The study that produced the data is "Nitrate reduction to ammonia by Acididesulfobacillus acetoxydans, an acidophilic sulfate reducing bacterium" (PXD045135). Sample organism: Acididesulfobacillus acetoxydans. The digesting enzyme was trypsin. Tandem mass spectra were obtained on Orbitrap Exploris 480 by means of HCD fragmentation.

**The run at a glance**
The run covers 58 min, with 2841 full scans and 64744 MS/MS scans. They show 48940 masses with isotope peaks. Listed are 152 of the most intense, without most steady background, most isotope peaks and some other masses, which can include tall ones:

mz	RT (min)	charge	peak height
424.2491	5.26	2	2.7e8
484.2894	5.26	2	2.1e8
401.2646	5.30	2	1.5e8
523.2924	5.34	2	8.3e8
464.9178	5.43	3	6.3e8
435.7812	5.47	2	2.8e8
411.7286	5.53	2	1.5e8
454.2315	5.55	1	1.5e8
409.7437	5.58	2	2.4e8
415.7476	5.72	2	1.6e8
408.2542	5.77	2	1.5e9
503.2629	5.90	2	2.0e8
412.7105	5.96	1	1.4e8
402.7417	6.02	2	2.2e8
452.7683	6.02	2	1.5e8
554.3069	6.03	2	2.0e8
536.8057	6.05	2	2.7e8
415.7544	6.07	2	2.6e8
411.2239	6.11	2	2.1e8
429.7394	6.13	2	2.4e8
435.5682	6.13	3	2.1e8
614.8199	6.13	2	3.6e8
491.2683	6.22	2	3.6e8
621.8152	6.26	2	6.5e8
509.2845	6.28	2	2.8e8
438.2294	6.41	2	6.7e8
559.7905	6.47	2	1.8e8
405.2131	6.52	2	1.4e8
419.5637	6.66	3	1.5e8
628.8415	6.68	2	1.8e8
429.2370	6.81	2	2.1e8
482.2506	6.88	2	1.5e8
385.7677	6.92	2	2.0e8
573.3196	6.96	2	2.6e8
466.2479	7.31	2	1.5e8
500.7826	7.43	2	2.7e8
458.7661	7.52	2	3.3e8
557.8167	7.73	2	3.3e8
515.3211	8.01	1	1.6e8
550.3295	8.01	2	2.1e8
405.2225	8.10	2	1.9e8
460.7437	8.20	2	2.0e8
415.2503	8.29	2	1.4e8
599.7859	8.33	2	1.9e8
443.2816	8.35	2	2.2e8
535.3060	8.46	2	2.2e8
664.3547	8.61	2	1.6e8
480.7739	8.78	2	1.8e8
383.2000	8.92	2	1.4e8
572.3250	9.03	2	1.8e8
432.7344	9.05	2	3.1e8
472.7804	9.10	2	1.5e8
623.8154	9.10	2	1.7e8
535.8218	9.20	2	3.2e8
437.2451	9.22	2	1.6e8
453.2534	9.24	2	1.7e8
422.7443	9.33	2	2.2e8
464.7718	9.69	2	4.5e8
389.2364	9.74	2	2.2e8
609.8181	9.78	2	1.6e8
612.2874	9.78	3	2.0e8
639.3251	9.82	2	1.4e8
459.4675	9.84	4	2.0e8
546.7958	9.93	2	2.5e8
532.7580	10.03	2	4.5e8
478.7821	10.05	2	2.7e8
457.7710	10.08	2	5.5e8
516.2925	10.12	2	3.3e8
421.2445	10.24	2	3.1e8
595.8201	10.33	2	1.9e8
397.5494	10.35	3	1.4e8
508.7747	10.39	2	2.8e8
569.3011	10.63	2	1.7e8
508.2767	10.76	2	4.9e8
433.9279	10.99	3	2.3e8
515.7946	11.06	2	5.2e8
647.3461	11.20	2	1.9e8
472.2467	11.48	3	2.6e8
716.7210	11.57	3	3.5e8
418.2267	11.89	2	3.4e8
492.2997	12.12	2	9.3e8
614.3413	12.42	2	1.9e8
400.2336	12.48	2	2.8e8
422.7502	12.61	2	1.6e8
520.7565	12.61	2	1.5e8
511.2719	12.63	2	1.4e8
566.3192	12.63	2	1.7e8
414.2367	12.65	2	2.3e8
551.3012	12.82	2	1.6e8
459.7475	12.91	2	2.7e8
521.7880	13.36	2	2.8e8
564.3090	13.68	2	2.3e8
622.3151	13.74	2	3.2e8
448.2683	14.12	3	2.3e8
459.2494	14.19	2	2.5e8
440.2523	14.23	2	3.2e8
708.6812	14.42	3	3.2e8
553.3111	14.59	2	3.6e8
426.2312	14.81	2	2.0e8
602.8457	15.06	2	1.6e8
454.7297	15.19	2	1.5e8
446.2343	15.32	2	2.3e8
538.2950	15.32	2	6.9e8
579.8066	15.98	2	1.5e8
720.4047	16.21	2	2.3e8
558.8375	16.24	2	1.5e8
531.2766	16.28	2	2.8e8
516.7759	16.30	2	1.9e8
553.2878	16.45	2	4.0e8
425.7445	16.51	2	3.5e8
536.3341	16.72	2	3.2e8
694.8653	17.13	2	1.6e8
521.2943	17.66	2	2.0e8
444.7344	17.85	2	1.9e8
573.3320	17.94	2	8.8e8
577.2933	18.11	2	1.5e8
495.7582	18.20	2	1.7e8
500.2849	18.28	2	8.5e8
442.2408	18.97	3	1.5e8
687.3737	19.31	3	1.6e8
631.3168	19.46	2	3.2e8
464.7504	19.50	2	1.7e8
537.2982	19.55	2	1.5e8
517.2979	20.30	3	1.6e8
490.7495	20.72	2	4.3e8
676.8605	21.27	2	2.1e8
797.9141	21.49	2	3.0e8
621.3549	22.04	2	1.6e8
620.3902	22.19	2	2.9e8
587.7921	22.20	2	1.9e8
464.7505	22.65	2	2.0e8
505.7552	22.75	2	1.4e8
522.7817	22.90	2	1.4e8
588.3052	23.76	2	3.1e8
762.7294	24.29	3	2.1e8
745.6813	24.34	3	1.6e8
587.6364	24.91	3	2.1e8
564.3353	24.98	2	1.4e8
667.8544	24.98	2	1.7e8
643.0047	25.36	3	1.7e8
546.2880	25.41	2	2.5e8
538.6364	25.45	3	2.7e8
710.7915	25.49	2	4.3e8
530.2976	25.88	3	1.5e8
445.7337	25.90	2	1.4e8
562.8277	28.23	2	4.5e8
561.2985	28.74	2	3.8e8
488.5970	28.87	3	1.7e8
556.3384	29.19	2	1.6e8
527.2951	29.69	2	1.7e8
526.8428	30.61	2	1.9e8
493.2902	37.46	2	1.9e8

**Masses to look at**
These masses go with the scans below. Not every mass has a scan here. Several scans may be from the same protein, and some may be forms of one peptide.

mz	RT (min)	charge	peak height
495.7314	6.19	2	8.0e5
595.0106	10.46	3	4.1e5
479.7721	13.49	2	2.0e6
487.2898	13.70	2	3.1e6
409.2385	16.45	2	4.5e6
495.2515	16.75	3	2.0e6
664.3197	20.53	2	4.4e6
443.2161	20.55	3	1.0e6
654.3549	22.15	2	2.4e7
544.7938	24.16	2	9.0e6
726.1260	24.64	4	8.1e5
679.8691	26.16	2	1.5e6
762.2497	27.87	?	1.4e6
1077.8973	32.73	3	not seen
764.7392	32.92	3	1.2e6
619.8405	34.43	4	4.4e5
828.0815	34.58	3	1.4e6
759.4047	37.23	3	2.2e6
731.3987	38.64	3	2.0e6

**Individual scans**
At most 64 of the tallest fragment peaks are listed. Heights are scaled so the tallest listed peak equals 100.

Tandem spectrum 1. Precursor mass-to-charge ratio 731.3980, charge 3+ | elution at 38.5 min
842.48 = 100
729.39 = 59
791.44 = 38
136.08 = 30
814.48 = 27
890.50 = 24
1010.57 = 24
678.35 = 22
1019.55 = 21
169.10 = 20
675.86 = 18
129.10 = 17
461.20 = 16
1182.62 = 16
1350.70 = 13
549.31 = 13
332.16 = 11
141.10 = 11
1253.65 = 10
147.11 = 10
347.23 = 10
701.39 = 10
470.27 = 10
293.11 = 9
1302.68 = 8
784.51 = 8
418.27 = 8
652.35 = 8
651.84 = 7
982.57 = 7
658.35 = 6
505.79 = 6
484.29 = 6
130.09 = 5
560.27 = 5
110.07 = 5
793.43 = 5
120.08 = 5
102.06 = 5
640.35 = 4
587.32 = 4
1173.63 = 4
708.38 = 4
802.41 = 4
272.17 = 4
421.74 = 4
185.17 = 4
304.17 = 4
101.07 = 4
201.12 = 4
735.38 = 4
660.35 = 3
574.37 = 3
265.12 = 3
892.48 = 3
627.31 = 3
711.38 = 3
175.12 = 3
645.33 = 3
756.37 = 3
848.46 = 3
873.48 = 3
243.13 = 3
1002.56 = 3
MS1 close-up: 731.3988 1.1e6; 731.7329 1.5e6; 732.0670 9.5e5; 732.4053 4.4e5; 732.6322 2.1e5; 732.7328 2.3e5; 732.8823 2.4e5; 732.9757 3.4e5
ID: LRVDSSALPAYEVLEMATVK, probability 0.99
Source protein: 5-methylthioadenosine/S-adenosylhomocysteine deaminase (mtaD, A0A8S0W4Z5)
Ion assignments: b8 = 842.48; b7 = 729.39; y7 = 791.44; imm(Y) = 136.08; a8 = 814.48; y8 = 890.50; b10 = 1010.57; y6 = 678.35; y9 = 1019.55; internal PA = 169.10; y12²⁺ = 675.86; y1-H2O = 129.10; internal PAYE = 461.20; y10 = 1182.62; y12 = 1350.70; y5 = 549.31; internal PAY = 332.16; internal PA-CO = 141.10; y11 = 1253.65; y1 = 147.11; y3 = 347.23; b9²⁺ = 470.27; internal YE = 293.11; b12 = 1302.68; y4 = 418.27; b12²⁺ M+1 = 652.35; b12²⁺ = 651.84; a10 = 982.57; b6 = 658.35; b10²⁺ = 505.79; b4 = 484.29; y1-NH3 = 130.09; internal PAYEV = 560.27; imm(E) = 102.06; b6-H2O = 640.35; b11²⁺ = 587.32; b11 = 1173.63; b8²⁺ = 421.74; y4-NH3²⁺ = 201.12; y6-H2O = 660.35; internal YE-CO = 265.12; b7-H2O = 711.38; y8-NH3 = 873.48; internal LE = 243.13

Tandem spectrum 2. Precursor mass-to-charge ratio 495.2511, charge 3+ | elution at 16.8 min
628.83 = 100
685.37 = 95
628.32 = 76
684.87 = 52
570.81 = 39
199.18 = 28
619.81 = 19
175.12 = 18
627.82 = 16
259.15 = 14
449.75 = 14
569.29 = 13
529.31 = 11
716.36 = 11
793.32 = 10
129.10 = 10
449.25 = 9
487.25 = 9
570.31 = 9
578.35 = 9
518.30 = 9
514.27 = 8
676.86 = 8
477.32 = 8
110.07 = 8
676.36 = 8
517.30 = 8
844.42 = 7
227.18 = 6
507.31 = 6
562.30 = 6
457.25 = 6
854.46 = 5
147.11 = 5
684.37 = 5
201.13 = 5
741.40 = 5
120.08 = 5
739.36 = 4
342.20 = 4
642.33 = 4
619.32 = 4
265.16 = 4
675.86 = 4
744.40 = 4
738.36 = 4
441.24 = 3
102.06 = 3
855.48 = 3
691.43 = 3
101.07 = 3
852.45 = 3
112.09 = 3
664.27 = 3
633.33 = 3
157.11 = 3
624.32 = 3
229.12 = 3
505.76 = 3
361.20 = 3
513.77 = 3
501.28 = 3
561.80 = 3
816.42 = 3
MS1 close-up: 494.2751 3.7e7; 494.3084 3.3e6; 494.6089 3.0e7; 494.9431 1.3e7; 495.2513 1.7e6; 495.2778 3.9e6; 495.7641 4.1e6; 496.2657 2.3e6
ID: GRDDYGELAGFKR, probability 0.90
Source protein: Cob(I)alamin adenosyltransferase (DEACI_1896, A0A8S0WFP7)
Ion assignments: y1 = 175.12; y10-H2O²⁺ = 569.29; b7 = 793.32; y5 = 578.35; y4 = 507.31; imm(F) = 120.08; imm(E) = 102.06; y6 = 691.43; imm(R-NH3) = 112.09; b6 = 664.27; y1-H2O = 157.11

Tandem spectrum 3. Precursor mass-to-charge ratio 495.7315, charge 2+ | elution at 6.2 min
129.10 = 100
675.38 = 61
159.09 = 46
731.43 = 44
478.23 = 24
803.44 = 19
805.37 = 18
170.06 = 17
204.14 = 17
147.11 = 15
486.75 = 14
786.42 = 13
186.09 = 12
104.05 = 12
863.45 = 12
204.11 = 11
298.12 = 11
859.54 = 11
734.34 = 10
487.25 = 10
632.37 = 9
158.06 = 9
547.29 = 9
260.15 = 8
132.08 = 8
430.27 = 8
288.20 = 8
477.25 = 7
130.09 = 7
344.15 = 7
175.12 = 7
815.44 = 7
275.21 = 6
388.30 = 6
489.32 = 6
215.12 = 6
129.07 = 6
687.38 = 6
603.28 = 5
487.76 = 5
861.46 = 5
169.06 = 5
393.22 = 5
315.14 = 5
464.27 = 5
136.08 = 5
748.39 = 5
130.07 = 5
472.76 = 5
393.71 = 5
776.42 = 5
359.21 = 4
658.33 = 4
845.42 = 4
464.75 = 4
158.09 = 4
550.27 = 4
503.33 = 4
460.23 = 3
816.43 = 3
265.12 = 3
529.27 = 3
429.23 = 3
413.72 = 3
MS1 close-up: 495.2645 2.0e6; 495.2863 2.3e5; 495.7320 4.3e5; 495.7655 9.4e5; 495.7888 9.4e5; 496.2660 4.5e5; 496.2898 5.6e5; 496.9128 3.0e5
ID: GQASDEDIR, probability 0.90
Source protein: Cob(I)alamin adenosyltransferase (DEACI_1896, A0A8S0WFP7)
Ion assignments: y7 = 805.37; b2 = 186.09; y6 = 734.34; y2 = 288.20; y1 = 175.12; b2-NH3 = 169.06; a2 = 158.09

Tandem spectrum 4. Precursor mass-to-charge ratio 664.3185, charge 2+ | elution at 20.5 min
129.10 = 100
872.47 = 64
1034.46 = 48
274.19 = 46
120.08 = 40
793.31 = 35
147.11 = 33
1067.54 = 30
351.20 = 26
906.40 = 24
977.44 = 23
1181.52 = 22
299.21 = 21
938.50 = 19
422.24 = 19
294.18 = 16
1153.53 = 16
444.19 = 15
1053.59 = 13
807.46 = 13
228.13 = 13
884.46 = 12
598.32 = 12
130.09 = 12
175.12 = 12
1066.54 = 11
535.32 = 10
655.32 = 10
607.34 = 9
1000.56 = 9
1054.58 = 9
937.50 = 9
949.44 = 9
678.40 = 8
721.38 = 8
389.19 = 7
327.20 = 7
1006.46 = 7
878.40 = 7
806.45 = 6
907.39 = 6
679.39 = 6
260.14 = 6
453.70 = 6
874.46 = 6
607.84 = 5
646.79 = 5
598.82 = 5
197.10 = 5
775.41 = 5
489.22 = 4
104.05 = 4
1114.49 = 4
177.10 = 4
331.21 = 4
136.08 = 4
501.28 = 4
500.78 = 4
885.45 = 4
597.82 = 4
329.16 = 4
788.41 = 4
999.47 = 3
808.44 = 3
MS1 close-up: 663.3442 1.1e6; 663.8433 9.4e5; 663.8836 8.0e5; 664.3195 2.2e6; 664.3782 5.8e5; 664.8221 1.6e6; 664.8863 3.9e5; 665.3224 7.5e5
Against scan 2, the neutral mass is about 156.11 Da lighter. The peaks in common include scan 2's b7. Shifted by that mass: that scan's y4 to 351.20 (y3 here), y5 to 422.24 (y4 here), y6 to 535.32 (y5 here).
ID: GRDDYGELAGFK, probability 0.99
Source protein: Cob(I)alamin adenosyltransferase (DEACI_1896, A0A8S0WFP7)
Ion assignments: y1-H2O = 129.10; b10 = 1034.46; imm(F) = 120.08; b7 = 793.31; y1 = 147.11; y3 = 351.20; b8 = 906.40; b9 = 977.44; b11 = 1181.52; y4 = 422.24; y2 = 294.18; a11 = 1153.53; b4 = 444.19; y8 = 884.46; y1-NH3 = 130.09; y5 = 535.32; p-H2O²⁺ = 655.32; a9 = 949.44; y7 = 721.38; a8 = 878.40; b8²⁺ = 453.70; b2-NH3 = 197.10; b9²⁺ = 489.22; y10 = 1114.49; imm(Y) = 136.08; b3 = 329.16; y9 = 999.47
Looks chimeric with: MKEMQAYIGVR/2 at m/z 663.34, with y1 = 175.12; b2 = 260.14; y2 = 274.19; y3 = 331.21; b3 = 389.19; y6 = 678.40; y9 = 1066.54

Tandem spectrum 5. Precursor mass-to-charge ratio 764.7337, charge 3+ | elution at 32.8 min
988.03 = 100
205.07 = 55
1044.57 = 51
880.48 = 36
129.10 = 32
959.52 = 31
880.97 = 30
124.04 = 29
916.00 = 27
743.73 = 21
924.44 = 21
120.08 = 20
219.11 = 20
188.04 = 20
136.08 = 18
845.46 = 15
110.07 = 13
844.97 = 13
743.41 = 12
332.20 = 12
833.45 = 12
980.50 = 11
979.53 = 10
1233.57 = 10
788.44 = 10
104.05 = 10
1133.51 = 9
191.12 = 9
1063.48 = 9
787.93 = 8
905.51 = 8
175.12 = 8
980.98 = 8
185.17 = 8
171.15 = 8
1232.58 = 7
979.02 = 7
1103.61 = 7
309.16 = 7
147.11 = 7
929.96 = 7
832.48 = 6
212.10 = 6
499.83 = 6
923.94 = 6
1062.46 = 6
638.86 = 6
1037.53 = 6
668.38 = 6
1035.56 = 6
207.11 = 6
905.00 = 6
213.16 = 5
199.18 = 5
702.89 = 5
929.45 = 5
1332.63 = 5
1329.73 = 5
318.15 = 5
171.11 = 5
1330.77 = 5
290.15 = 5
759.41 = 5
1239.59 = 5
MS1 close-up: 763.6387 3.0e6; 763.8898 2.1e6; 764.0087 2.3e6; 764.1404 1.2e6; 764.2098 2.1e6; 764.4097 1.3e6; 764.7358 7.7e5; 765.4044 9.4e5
ID: GM[Oxidation]IGSAANGLQALRENIELYR, probability 0.99
Source protein: 5-methylthioadenosine/S-adenosylhomocysteine deaminase (mtaD, A0A8S0W4Z5)
Ion assignments: y18²⁺ = 988.03; b2 = 205.07; y19²⁺ = 1044.57; y15²⁺ = 880.48; y17²⁺ = 959.52; y16²⁺ = 916.00; p-CH4SO³⁺ M+1 = 743.73; imm(Y) = 136.08; y14²⁺ M+1 = 845.46; y14²⁺ = 844.97; p-CH4SO³⁺ = 743.41; y18-H2O²⁺ M+1 = 979.53; imm(M) = 104.05; y13²⁺ = 787.93; y1 = 175.12; y18-H2O²⁺ = 979.02; y10²⁺ = 638.86; y19-H2O²⁺ = 1035.56; y11²⁺ = 702.89; b3 = 318.15; internal IG = 171.11; a3 = 290.15

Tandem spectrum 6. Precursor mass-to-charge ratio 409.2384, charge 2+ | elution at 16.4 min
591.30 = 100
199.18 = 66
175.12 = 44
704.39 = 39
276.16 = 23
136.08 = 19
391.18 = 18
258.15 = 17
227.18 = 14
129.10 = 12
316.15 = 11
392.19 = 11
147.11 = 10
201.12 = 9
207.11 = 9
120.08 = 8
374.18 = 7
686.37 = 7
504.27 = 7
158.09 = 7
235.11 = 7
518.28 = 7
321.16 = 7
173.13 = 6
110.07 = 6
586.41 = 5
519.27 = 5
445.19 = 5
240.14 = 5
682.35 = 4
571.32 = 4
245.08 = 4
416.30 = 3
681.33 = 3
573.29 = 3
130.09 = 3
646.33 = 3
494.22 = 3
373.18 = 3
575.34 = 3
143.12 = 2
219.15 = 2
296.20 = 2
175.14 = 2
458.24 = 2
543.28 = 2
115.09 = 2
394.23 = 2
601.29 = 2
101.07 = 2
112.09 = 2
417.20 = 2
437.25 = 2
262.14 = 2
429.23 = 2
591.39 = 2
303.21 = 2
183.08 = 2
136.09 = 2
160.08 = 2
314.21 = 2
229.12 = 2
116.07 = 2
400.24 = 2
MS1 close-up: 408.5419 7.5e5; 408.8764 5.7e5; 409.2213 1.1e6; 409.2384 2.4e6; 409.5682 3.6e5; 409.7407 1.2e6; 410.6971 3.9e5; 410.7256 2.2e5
ID: LLSLDEK, probability 0.95
Source protein: 5-methylthioadenosine/S-adenosylhomocysteine deaminase (mtaD, A0A8S0W4Z5)
Ion assignments: y5 = 591.30; a2 = 199.18; y6 = 704.39; y2 = 276.16; y3 = 391.18; y2-H2O = 258.15; b2 = 227.18; y1-H2O = 129.10; internal SLD = 316.15; y1 = 147.11; internal LS = 201.12; y6-H2O = 686.37; y4 = 504.27; internal LS-CO = 173.13; internal SLDE = 445.19; internal DE = 245.08; y5-H2O = 573.29; y1-NH3 = 130.09; y3-H2O = 373.18; b3-H2O = 296.20; b3 = 314.21; p-H2O²⁺ = 400.24

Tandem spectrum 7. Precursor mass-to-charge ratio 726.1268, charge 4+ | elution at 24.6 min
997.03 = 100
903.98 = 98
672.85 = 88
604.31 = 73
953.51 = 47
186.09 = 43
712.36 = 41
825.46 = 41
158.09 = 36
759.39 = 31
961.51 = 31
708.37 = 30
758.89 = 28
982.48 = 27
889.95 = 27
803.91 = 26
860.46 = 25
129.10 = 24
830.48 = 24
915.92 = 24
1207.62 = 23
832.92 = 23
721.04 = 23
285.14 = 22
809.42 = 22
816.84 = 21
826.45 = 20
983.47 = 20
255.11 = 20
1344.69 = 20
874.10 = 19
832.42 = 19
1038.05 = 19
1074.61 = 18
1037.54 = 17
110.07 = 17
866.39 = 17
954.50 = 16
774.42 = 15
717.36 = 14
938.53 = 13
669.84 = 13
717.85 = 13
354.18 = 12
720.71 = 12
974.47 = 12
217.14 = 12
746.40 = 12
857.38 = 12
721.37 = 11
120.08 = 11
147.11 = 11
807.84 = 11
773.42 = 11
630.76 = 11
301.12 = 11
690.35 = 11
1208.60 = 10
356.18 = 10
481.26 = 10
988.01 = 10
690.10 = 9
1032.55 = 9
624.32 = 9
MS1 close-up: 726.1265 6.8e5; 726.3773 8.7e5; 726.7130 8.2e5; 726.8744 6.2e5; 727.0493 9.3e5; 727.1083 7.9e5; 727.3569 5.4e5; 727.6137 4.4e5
ID: DGKPVGSALIGQDFTAPGYFHGRPSAAGK, probability 0.90
Source protein: Potassium-transporting ATPase KdpC subunit (kdpC, A0A8S0VXW0)
Ion assignments: y13²⁺ = 672.85; b8 = 712.36; b9 = 825.46; y15²⁺ M+1 = 759.39; y14²⁺ = 708.37; y15²⁺ = 758.89; y19²⁺ = 982.48; y17²⁺ = 889.95; y1-H2O = 129.10; y16²⁺ M+1 = 832.92; y13 = 1344.69; y16²⁺ = 832.42; imm(H) = 110.07; b10 = 938.53; imm(F) = 120.08; y1 = 147.11; internal GQD = 301.12; y12²⁺ = 624.32

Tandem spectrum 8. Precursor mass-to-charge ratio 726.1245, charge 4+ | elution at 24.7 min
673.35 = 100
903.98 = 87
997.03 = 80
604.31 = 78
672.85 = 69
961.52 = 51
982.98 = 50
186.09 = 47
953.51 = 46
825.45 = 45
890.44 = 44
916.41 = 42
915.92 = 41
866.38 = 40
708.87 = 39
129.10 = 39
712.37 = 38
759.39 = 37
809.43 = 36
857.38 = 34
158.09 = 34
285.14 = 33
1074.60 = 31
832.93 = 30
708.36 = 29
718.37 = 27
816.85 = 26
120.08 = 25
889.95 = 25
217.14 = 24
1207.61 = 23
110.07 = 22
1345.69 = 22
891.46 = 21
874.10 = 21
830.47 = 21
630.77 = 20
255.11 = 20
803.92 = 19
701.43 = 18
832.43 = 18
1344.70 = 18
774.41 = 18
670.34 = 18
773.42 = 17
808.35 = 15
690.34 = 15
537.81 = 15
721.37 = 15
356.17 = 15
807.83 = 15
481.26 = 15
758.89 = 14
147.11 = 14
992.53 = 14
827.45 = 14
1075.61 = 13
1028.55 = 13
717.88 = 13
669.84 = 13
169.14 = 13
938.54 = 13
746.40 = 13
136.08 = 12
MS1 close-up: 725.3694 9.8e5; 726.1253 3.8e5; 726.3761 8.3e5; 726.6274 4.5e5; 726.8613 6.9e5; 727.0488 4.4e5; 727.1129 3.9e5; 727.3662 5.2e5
Same precursor as scan 7 and at about the same time. Shared peaks include scan 7's b9, b10, y1, y13, y13²⁺, y14²⁺, y15²⁺ and y16²⁺.
ID: DGKPVGSALIGQDFTAPGYFHGRPSAAGK, probability 0.90
Source protein: Potassium-transporting ATPase KdpC subunit (kdpC, A0A8S0VXW0)
Ion assignments: y13²⁺ M+1 = 673.35; y13²⁺ = 672.85; b9 = 825.45; y1-H2O = 129.10; b8 = 712.37; y16²⁺ M+1 = 832.93; y14²⁺ = 708.36; imm(F) = 120.08; imm(H) = 110.07; y16²⁺ = 832.43; y13 = 1344.70; y15²⁺ = 758.89; y1 = 147.11; b10 = 938.54; imm(Y) = 136.08

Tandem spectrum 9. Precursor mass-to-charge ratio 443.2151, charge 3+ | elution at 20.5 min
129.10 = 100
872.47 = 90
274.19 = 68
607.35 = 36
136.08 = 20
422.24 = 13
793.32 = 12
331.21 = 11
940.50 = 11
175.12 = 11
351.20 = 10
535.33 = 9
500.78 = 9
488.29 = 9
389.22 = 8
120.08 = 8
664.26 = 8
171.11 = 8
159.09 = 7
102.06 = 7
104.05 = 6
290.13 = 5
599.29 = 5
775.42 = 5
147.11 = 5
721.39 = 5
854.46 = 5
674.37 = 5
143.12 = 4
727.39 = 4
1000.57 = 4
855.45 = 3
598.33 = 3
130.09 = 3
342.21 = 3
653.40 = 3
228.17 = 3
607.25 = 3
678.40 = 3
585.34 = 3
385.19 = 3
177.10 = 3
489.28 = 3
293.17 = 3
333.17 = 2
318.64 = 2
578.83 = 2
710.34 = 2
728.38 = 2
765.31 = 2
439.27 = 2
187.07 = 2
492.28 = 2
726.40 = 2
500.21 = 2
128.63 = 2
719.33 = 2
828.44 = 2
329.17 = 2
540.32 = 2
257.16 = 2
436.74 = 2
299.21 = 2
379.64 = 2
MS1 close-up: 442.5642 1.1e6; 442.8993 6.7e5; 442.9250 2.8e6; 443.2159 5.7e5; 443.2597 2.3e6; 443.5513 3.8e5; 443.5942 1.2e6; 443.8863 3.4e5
The same neutral mass as scan 4, at another charge and at about the same time. Shared peaks include scan 4's b7, y1, y3, y4, y5 and y7.
ID: GRDDYGELAGFK, probability 0.99
Source protein: Cob(I)alamin adenosyltransferase (DEACI_1896, A0A8S0WFP7)
Ion assignments: y1-H2O = 129.10; imm(Y) = 136.08; y4 = 422.24; b7 = 793.32; y3 = 351.20; y5 = 535.33; imm(F) = 120.08; b6 = 664.26; imm(E) = 102.06; y1 = 147.11; y7 = 721.39; y1-NH3 = 130.09; b5 = 607.25
Looks chimeric with: IGGVKPTWVDVR/3 at m/z 442.93, with b2 = 171.11; y1 = 175.12; y2 = 274.19; y3 = 389.22; y4 = 488.29; b7 = 653.40; y5 = 674.37; y6 = 775.42; y7 = 872.47; y8 = 1000.57

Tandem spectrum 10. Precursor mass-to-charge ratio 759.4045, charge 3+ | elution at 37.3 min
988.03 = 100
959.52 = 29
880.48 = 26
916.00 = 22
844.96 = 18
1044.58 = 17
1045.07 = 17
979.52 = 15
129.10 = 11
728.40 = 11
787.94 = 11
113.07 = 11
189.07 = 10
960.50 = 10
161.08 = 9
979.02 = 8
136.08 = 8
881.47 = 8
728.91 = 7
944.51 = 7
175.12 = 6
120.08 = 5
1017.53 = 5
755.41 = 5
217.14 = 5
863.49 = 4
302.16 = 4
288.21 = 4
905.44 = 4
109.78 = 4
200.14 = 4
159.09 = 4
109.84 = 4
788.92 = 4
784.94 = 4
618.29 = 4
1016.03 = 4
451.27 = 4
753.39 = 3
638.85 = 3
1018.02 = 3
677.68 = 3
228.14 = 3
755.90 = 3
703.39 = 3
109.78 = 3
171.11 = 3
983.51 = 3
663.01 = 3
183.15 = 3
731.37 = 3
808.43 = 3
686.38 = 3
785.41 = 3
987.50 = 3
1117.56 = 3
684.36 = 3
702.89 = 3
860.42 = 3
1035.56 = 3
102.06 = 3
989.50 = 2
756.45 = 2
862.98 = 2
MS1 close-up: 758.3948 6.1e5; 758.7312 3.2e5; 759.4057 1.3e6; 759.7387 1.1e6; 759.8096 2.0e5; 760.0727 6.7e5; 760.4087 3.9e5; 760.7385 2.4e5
Compared with scan 5, the neutral mass is about 15.99 Da lighter. Recurring here: scan 5's y11²⁺, y13²⁺, y14²⁺, y15²⁺, y16²⁺, y17²⁺, y18²⁺ and y19²⁺. Moved by the same mass: that scan's b3 to 302.16.
ID: GMIGSAANGLQALRENIELYR, probability 0.99
Source protein: 5-methylthioadenosine/S-adenosylhomocysteine deaminase (mtaD, A0A8S0W4Z5)
Ion assignments: y18²⁺ = 988.03; y17²⁺ = 959.52; y15²⁺ = 880.48; y16²⁺ = 916.00; y14²⁺ = 844.96; y19²⁺ = 1044.58; y18-NH3²⁺ = 979.52; y13²⁺ = 787.94; b2 = 189.07; a2 = 161.08; y18-H2O²⁺ = 979.02; imm(Y) = 136.08; y1 = 175.12; b3 = 302.16; internal NI-CO = 200.14; y3 = 451.27; y10²⁺ = 638.85; internal NI = 228.14; y11²⁺ M+1 = 703.39; internal IG = 171.11; y11²⁺ = 702.89; y19-H2O²⁺ = 1035.56; imm(E) = 102.06
Looks chimeric with: LDYNKAAELQYGVIPKLEKELGEAEGR/4 at m/z 759.16, with y6 = 618.29; y7 = 731.37; y8 = 860.42; b8 = 905.44; y10 = 1117.56

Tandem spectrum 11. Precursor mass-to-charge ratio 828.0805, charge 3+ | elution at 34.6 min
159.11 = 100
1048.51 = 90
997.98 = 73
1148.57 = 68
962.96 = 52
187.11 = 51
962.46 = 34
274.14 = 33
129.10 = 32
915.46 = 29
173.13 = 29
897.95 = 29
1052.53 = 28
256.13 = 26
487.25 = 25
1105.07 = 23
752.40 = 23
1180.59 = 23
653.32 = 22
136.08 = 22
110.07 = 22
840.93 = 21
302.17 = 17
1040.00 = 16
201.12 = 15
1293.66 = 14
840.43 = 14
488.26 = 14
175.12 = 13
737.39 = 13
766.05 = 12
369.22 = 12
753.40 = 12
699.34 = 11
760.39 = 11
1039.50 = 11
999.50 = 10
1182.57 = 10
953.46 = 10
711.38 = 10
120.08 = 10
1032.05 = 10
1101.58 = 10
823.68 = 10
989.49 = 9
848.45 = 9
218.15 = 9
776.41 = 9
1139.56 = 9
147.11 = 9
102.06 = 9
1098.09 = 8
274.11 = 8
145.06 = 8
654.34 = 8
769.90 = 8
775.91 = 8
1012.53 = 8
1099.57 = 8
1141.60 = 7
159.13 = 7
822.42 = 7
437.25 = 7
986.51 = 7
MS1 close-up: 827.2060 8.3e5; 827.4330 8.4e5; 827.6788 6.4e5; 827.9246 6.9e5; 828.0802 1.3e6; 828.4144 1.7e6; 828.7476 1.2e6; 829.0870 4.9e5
ID: SVSLTAEDEEKIQHYVSEYVR, probability 0.99
Source protein: Glutamate synthase, alpha subunit, C-terminal (DEACI_1344, A0A8S0WX29)
Ion assignments: a2 = 159.11; y17²⁺ = 1048.51; y16²⁺ = 997.98; y19²⁺ = 1148.57; y15²⁺ M+1 = 962.96; b2 = 187.11; y15²⁺ = 962.46; b3 = 274.14; y7 = 915.46; internal SL-CO = 173.13; y14²⁺ = 897.95; y8 = 1052.53; b3-H2O = 256.13; y18²⁺ = 1105.07; y6 = 752.40; y9 = 1180.59; y5 = 653.32; imm(Y) = 136.08; imm(H) = 110.07; y13²⁺ M+1 = 840.93; internal SLT = 302.17; y17-NH3²⁺ = 1040.00; internal SL = 201.12; y10 = 1293.66; y13²⁺ = 840.43; y1 = 175.12; y19³⁺ = 766.05; b4-H2O = 369.22; y17-H2O²⁺ = 1039.50; y15-H2O²⁺ = 953.46; y11²⁺ = 711.38; y16-NH3²⁺ = 989.49; y12²⁺ M+1 = 776.41; y19-H2O²⁺ = 1139.56; imm(E) = 102.06; y12²⁺ = 775.91; p-NH3³⁺ = 822.42; y3 = 437.25

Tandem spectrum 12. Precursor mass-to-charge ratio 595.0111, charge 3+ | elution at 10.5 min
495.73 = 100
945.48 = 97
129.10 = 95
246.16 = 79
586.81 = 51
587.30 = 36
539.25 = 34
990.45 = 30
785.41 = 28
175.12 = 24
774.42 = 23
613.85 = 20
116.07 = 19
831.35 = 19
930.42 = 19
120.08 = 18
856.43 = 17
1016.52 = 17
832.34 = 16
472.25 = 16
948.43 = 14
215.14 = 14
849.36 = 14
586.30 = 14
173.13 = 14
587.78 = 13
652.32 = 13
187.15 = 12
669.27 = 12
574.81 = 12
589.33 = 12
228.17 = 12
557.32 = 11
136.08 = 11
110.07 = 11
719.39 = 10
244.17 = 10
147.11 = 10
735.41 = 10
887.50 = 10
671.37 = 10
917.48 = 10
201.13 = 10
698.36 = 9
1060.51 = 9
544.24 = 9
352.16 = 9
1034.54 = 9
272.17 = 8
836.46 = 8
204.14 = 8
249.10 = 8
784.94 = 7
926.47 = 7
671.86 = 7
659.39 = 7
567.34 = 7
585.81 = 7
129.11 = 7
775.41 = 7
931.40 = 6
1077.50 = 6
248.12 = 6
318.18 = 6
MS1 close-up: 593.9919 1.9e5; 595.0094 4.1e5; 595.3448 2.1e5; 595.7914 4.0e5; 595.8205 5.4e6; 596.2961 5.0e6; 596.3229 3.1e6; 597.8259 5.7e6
ID: LTVKDPNKIDENRLK, probability 0.90
Source protein: PTS system N-acetylglucosamine-specific EIICB component (DEACI_2004, A0A8S0WPX7)
Ion assignments: y1-H2O = 129.10; y6 = 774.42; y10²⁺ = 613.85; b2 = 215.14; a2 = 187.15; p-NH3³⁺ = 589.33; b5 = 557.32; y1 = 147.11; y12²⁺ = 735.41; y7 = 887.50; y11²⁺ = 671.37; y13²⁺ = 784.94; y5 = 659.39; imm(R) = 129.11
Looks chimeric with: LGFASSRPEAR/2 at m/z 595.82, with y1 = 175.12; y2 = 246.16; b3 = 318.18; y4 = 472.25; b7 = 719.39; b9 = 945.48; b10 = 1016.52

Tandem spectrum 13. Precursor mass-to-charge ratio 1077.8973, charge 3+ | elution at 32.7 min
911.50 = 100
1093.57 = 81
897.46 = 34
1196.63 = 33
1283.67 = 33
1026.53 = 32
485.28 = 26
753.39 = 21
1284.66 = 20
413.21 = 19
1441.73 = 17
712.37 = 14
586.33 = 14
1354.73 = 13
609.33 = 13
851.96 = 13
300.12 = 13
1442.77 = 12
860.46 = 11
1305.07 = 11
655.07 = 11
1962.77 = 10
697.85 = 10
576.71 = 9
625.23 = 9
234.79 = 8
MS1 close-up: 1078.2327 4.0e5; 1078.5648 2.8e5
ID: RENGLAANAPVPSDLITASASGLDPDITPAAAR, probability 0.90
Source protein: Potassium-transporting ATPase KdpC subunit (kdpC, A0A8S0VXW0)
Ion assignments: y9 = 911.50; b11 = 1093.57; b9 = 897.46; y12 = 1196.63; y13 = 1283.67; y10 = 1026.53; y5 = 485.28; b15²⁺ = 753.39; internal PSDL = 413.21; y15 = 1441.73; b7 = 712.37; y6 = 586.33; internal PSD = 300.12; b17²⁺ = 860.46

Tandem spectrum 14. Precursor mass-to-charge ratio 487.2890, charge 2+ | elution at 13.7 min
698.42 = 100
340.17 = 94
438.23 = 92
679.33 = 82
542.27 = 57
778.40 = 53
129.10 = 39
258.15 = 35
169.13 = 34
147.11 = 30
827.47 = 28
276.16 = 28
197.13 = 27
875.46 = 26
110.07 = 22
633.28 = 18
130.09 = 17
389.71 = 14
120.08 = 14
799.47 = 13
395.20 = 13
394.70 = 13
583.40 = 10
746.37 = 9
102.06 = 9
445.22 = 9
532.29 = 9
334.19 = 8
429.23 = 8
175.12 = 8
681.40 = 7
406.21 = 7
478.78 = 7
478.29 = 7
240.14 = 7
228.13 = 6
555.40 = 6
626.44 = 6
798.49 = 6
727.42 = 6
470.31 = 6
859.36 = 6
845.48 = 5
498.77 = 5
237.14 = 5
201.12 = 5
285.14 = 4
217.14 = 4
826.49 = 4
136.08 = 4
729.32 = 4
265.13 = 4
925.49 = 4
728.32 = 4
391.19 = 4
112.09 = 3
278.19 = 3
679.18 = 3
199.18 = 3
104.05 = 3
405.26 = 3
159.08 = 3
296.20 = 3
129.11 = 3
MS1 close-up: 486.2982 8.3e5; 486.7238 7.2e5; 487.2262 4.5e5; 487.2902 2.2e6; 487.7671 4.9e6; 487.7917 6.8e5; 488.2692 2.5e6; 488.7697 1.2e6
Against scan 6, this peptide measures about 156.10 Da heavier. Shared peaks include scan 6's y1, y2 and y3. Shifted by that mass: that scan's b3 to 470.31 (b4 here).
ID: RLLSLDEK, probability 0.98
Source protein: 5-methylthioadenosine/S-adenosylhomocysteine deaminase (mtaD, A0A8S0W4Z5)
Ion assignments: b6 = 698.42; y1-H2O = 129.10; y2-H2O = 258.15; y1 = 147.11; b7 = 827.47; y2 = 276.16; y1-NH3 = 130.09; a7 = 799.47; b5 = 583.40; imm(E) = 102.06; b6-NH3 = 681.40; p-NH3²⁺ = 478.78; p-H2O²⁺ = 478.29; a5 = 555.40; b4 = 470.31; y3 = 391.19; imm(R-NH3) = 112.09; a1 = 129.11
Looks chimeric with: VPVHFYGR/2 at m/z 487.77, with y1 = 175.12; b2 = 197.13; b3 = 296.20; y3 = 395.20; y4 = 542.27; y5 = 679.33; y6 = 778.40; y7 = 875.46

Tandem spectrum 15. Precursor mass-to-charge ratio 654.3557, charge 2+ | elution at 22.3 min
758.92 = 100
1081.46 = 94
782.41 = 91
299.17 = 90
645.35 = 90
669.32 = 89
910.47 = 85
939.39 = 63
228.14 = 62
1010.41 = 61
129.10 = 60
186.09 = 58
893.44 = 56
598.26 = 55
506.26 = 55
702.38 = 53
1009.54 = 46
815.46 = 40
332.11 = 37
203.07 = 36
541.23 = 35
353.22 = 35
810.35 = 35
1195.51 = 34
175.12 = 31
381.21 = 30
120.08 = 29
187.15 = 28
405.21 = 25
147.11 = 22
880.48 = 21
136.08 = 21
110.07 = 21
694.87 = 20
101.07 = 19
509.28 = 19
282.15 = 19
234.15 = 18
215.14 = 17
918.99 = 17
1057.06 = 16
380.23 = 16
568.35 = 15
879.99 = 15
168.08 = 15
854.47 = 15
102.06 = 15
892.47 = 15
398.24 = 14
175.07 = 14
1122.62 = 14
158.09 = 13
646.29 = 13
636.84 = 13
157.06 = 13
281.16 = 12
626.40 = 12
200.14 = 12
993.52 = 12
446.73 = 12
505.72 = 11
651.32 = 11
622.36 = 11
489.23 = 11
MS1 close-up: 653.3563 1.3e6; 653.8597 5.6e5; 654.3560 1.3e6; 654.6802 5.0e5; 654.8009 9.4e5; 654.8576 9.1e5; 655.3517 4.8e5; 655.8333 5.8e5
ID: QGLVQLYTGNSK, probability 0.99
Source protein: Cob(I)alamin adenosyltransferase (DEACI_1896, A0A8S0WFP7)
Ion assignments: y7 = 782.41; b3 = 299.17; p-H2O²⁺ = 645.35; y6 = 669.32; y8 = 910.47; internal VQ = 228.14; y1-H2O = 129.10; b2 = 186.09; y8-NH3 = 893.44; y5 = 506.26; y9 = 1009.54; b4-NH3 = 381.21; y4 = 405.21; y1 = 147.11; imm(Y) = 136.08; a1 = 101.07; b5-NH3 = 509.28; b3-NH3 = 282.15; y2 = 234.15; b4-H2O = 380.23; b2-H2O = 168.08; y8-H2O = 892.47; b4 = 398.24; y10 = 1122.62; a2 = 158.09; b3-H2O = 281.16; internal VQ-CO = 200.14; y8-H2O²⁺ = 446.73; y6-H2O = 651.32; b6-NH3 = 622.36; y5-NH3 = 489.23

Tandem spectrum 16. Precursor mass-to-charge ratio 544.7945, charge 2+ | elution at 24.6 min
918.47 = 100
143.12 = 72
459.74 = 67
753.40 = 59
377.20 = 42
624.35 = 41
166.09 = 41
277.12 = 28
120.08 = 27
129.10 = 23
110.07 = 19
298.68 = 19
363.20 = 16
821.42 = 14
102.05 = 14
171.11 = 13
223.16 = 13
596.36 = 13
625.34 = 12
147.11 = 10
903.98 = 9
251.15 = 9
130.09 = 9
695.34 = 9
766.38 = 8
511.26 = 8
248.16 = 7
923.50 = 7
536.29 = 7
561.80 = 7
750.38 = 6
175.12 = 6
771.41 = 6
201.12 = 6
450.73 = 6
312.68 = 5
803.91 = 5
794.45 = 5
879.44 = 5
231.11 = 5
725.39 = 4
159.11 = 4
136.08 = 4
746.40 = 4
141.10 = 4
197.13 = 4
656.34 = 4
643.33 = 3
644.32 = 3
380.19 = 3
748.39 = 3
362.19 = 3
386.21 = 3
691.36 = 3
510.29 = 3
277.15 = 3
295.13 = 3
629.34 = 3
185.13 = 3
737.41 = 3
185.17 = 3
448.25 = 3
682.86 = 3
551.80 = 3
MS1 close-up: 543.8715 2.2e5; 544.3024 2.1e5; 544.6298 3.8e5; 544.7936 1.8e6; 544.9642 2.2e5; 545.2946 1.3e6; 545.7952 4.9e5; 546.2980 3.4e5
ID: GIPAREGIEF, probability 0.99
Source protein: Cob(I)alamin adenosyltransferase (DEACI_1896, A0A8S0WFP7)
Ion assignments: y8 = 918.47; a2 = 143.12; y8²⁺ = 459.74; b6 = 624.35; y1 = 166.09; y2-H2O = 277.12; imm(F) = 120.08; y7 = 821.42; imm(E) = 102.05; b2 = 171.11; a6 = 596.36; internal PAREG = 511.26; b9 = 923.50; p-NH3²⁺ = 536.29; y6 = 750.38; y8-H2O²⁺ = 450.73; b6²⁺ = 312.68; b8 = 794.45; y2 = 295.13

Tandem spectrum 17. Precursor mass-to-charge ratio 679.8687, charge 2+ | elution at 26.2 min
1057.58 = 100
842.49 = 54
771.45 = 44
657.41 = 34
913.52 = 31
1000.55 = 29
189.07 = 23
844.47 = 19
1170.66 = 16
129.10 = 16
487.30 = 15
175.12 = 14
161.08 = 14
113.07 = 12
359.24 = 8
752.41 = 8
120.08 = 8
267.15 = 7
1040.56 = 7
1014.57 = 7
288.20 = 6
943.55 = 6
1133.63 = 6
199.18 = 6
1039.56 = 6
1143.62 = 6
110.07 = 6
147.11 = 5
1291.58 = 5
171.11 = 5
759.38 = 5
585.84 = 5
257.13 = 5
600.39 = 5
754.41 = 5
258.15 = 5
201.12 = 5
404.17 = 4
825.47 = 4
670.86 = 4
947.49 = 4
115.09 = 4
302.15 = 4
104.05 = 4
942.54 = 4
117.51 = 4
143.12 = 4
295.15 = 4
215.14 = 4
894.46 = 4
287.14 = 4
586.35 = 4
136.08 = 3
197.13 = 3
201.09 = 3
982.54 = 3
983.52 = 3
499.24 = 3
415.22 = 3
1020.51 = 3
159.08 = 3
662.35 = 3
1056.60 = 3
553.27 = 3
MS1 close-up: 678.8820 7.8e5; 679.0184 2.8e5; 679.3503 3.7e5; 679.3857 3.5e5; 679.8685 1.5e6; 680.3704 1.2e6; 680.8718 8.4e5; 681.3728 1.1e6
Relative to scan 10, this peptide measures about 917.47 Da lighter. Shared peaks include scan 10's b2, b3 and y1. Moved by the same mass, divided by the ion's charge: scan 10's y19²⁺ to 585.84 (y12²⁺ here).
ID: GMIGSAANGLQALR, probability 0.99
Source protein: 5-methylthioadenosine/S-adenosylhomocysteine deaminase (mtaD, A0A8S0W4Z5)
Ion assignments: y11 = 1057.58; y8 = 842.49; y7 = 771.45; y6 = 657.41; y9 = 913.52; y10 = 1000.55; b2 = 189.07; y12 = 1170.66; y4 = 487.30; y1 = 175.12; a2 = 161.08; y3 = 359.24; y11-NH3 = 1040.56; y2 = 288.20; y11-H2O = 1039.56; internal IG = 171.11; y12²⁺ = 585.84; y5 = 600.39; internal IGS = 258.15; y8-NH3 = 825.47; p-H2O²⁺ = 670.86; b3 = 302.15; imm(M) = 104.05; internal IG-CO = 143.12; internal GSAA = 287.14; y10-H2O = 982.54; y10-NH3 = 983.52; b6-H2O = 499.24; internal SA = 159.08

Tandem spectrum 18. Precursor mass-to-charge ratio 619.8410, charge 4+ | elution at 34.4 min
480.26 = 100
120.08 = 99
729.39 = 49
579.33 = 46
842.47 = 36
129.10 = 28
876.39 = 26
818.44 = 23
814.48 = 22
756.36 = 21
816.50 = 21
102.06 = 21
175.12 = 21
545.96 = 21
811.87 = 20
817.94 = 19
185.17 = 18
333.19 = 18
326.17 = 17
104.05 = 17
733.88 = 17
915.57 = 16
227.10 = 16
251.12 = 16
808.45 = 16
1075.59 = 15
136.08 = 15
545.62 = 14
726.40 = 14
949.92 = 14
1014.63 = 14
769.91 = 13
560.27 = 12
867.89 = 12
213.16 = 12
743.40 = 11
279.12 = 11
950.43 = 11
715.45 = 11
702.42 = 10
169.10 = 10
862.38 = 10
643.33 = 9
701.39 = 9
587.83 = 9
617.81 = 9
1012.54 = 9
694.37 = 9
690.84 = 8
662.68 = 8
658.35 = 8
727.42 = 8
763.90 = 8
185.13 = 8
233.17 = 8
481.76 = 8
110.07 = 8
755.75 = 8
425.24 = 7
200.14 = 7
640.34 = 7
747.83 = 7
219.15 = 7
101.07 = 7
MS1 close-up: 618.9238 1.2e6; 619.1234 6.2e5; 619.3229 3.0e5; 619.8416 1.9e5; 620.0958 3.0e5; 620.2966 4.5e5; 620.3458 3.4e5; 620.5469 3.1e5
Relative to scan 1, this peptide measures about 284.16 Da heavier. Shared peaks include scan 1's b6, b7 and b8. Shifted by that mass, divided by the ion's charge: that scan's y4 to 702.42 (y7 here), y7 to 1075.59 (y10 here), y12²⁺ to 817.94 (y15²⁺ here).
ID: LRVDSSALPAYEVLEMATVKGAR, probability 0.90
Source protein: 5-methylthioadenosine/S-adenosylhomocysteine deaminase (mtaD, A0A8S0W4Z5)
Ion assignments: b7 = 729.39; y11-NH3²⁺ = 579.33; b8 = 842.47; y15²⁺ M+1 = 818.44; a8 = 814.48; imm(E) = 102.06; y1 = 175.12; y15³⁺ M+1 = 545.96; y15²⁺ = 817.94; imm(M) = 104.05; y13²⁺ = 733.88; y10 = 1075.59; imm(Y) = 136.08; y15³⁺ = 545.62; internal PAYEV = 560.27; y7 = 702.42; b12-NH3²⁺ = 643.33; a7 = 701.39; y11²⁺ = 587.83; b6 = 658.35; b3²⁺ = 185.13; y9²⁺ = 481.76; b6-H2O = 640.34

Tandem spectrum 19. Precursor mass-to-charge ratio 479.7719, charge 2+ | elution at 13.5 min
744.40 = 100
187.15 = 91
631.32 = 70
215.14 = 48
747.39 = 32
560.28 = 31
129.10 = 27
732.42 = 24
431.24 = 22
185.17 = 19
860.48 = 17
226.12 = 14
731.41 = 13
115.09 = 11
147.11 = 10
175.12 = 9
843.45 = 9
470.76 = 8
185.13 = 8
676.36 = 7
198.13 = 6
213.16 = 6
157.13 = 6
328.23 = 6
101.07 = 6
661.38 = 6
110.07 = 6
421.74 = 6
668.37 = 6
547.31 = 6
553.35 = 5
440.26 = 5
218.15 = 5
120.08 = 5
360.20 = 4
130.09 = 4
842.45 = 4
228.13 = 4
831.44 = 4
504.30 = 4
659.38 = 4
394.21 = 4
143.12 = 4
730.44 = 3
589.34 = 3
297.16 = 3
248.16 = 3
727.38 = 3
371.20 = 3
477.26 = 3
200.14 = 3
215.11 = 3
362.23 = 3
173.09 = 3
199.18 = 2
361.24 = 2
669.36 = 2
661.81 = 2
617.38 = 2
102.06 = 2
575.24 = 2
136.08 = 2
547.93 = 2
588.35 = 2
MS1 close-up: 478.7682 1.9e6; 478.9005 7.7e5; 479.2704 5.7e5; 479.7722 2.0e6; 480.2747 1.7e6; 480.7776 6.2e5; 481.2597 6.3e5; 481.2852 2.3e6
ID: TLLAEAGQR, probability 0.99
Source protein: Potassium-transporting ATPase KdpC subunit (kdpC, A0A8S0VXW0)
Ion assignments: y7 = 744.40; a2 = 187.15; y6 = 631.32; b2 = 215.14; y5 = 560.28; y4 = 431.24; y1 = 175.12; internal LA = 185.13; internal LA-CO = 157.13; b3 = 328.23; imm(Q) = 101.07; y3 = 360.20; y7-NH3 = 727.38; imm(E) = 102.06
Looks chimeric with: VLAEGELTK/2 at m/z 480.28, with y1 = 147.11; b2 = 213.16; y2 = 248.16; y5 = 547.31; y6 = 676.36; y7 = 747.39; y8 = 860.48

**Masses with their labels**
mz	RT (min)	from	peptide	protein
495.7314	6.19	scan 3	GQASDEDIR	Cob(I)alamin adenosyltransferase (A0A8S0WFP7)
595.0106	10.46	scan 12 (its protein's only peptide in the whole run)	LTVKDPNKIDENRLK	PTS system N-acetylglucosamine-specific EIICB component (A0A8S0WPX7) (rests on one peptide)
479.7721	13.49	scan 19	TLLAEAGQR	kdpC
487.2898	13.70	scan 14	RLLSLDEK	mtaD
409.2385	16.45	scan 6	LLSLDEK	mtaD
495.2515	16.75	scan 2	GRDDYGELAGFKR	Cob(I)alamin adenosyltransferase (A0A8S0WFP7)
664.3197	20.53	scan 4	GRDDYGELAGFK	Cob(I)alamin adenosyltransferase (A0A8S0WFP7)
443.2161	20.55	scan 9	GRDDYGELAGFK	Cob(I)alamin adenosyltransferase (A0A8S0WFP7)
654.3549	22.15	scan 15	QGLVQLYTGNSK	Cob(I)alamin adenosyltransferase (A0A8S0WFP7)
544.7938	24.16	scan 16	GIPAREGIEF	Cob(I)alamin adenosyltransferase (A0A8S0WFP7)
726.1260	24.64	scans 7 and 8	DGKPVGSALIGQDFTAPGYFHGRPSAAGK	kdpC
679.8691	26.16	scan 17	GMIGSAANGLQALR	mtaD
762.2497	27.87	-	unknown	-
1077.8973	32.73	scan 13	RENGLAANAPVPSDLITASASGLDPDITPAAAR	kdpC
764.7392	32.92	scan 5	GM[Oxidation]IGSAANGLQALRENIELYR	mtaD
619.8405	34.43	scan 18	LRVDSSALPAYEVLEMATVKGAR	mtaD
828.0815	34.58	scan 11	SVSLTAEDEEKIQHYVSEYVR	Glutamate synthase, alpha subunit, C-terminal (A0A8S0WX29)
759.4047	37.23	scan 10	GMIGSAANGLQALRENIELYR	mtaD
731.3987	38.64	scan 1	LRVDSSALPAYEVLEMATVK	mtaD

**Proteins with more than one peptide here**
- Scans 1, 5, 6, 10, 14, 17 and 18: 6 peptides of 5-methylthioadenosine/S-adenosylhomocysteine deaminase (mtaD, A0A8S0W4Z5). These scans cover residues 148-168, 323-345 and 407-414 of its 432 residues.
- Scans 2, 3, 4, 9, 15 and 16: 5 peptides of Cob(I)alamin adenosyltransferase (DEACI_1896, A0A8S0WFP7). These scans cover residues 6-17, 45-57, 76-84 and 168-177 of its 177 residues.
- Scans 7, 8, 13 and 19: 3 peptides of Potassium-transporting ATPase KdpC subunit (kdpC, A0A8S0VXW0). These scans cover residues 47-75, 94-102 and 108-140 of its 193 residues.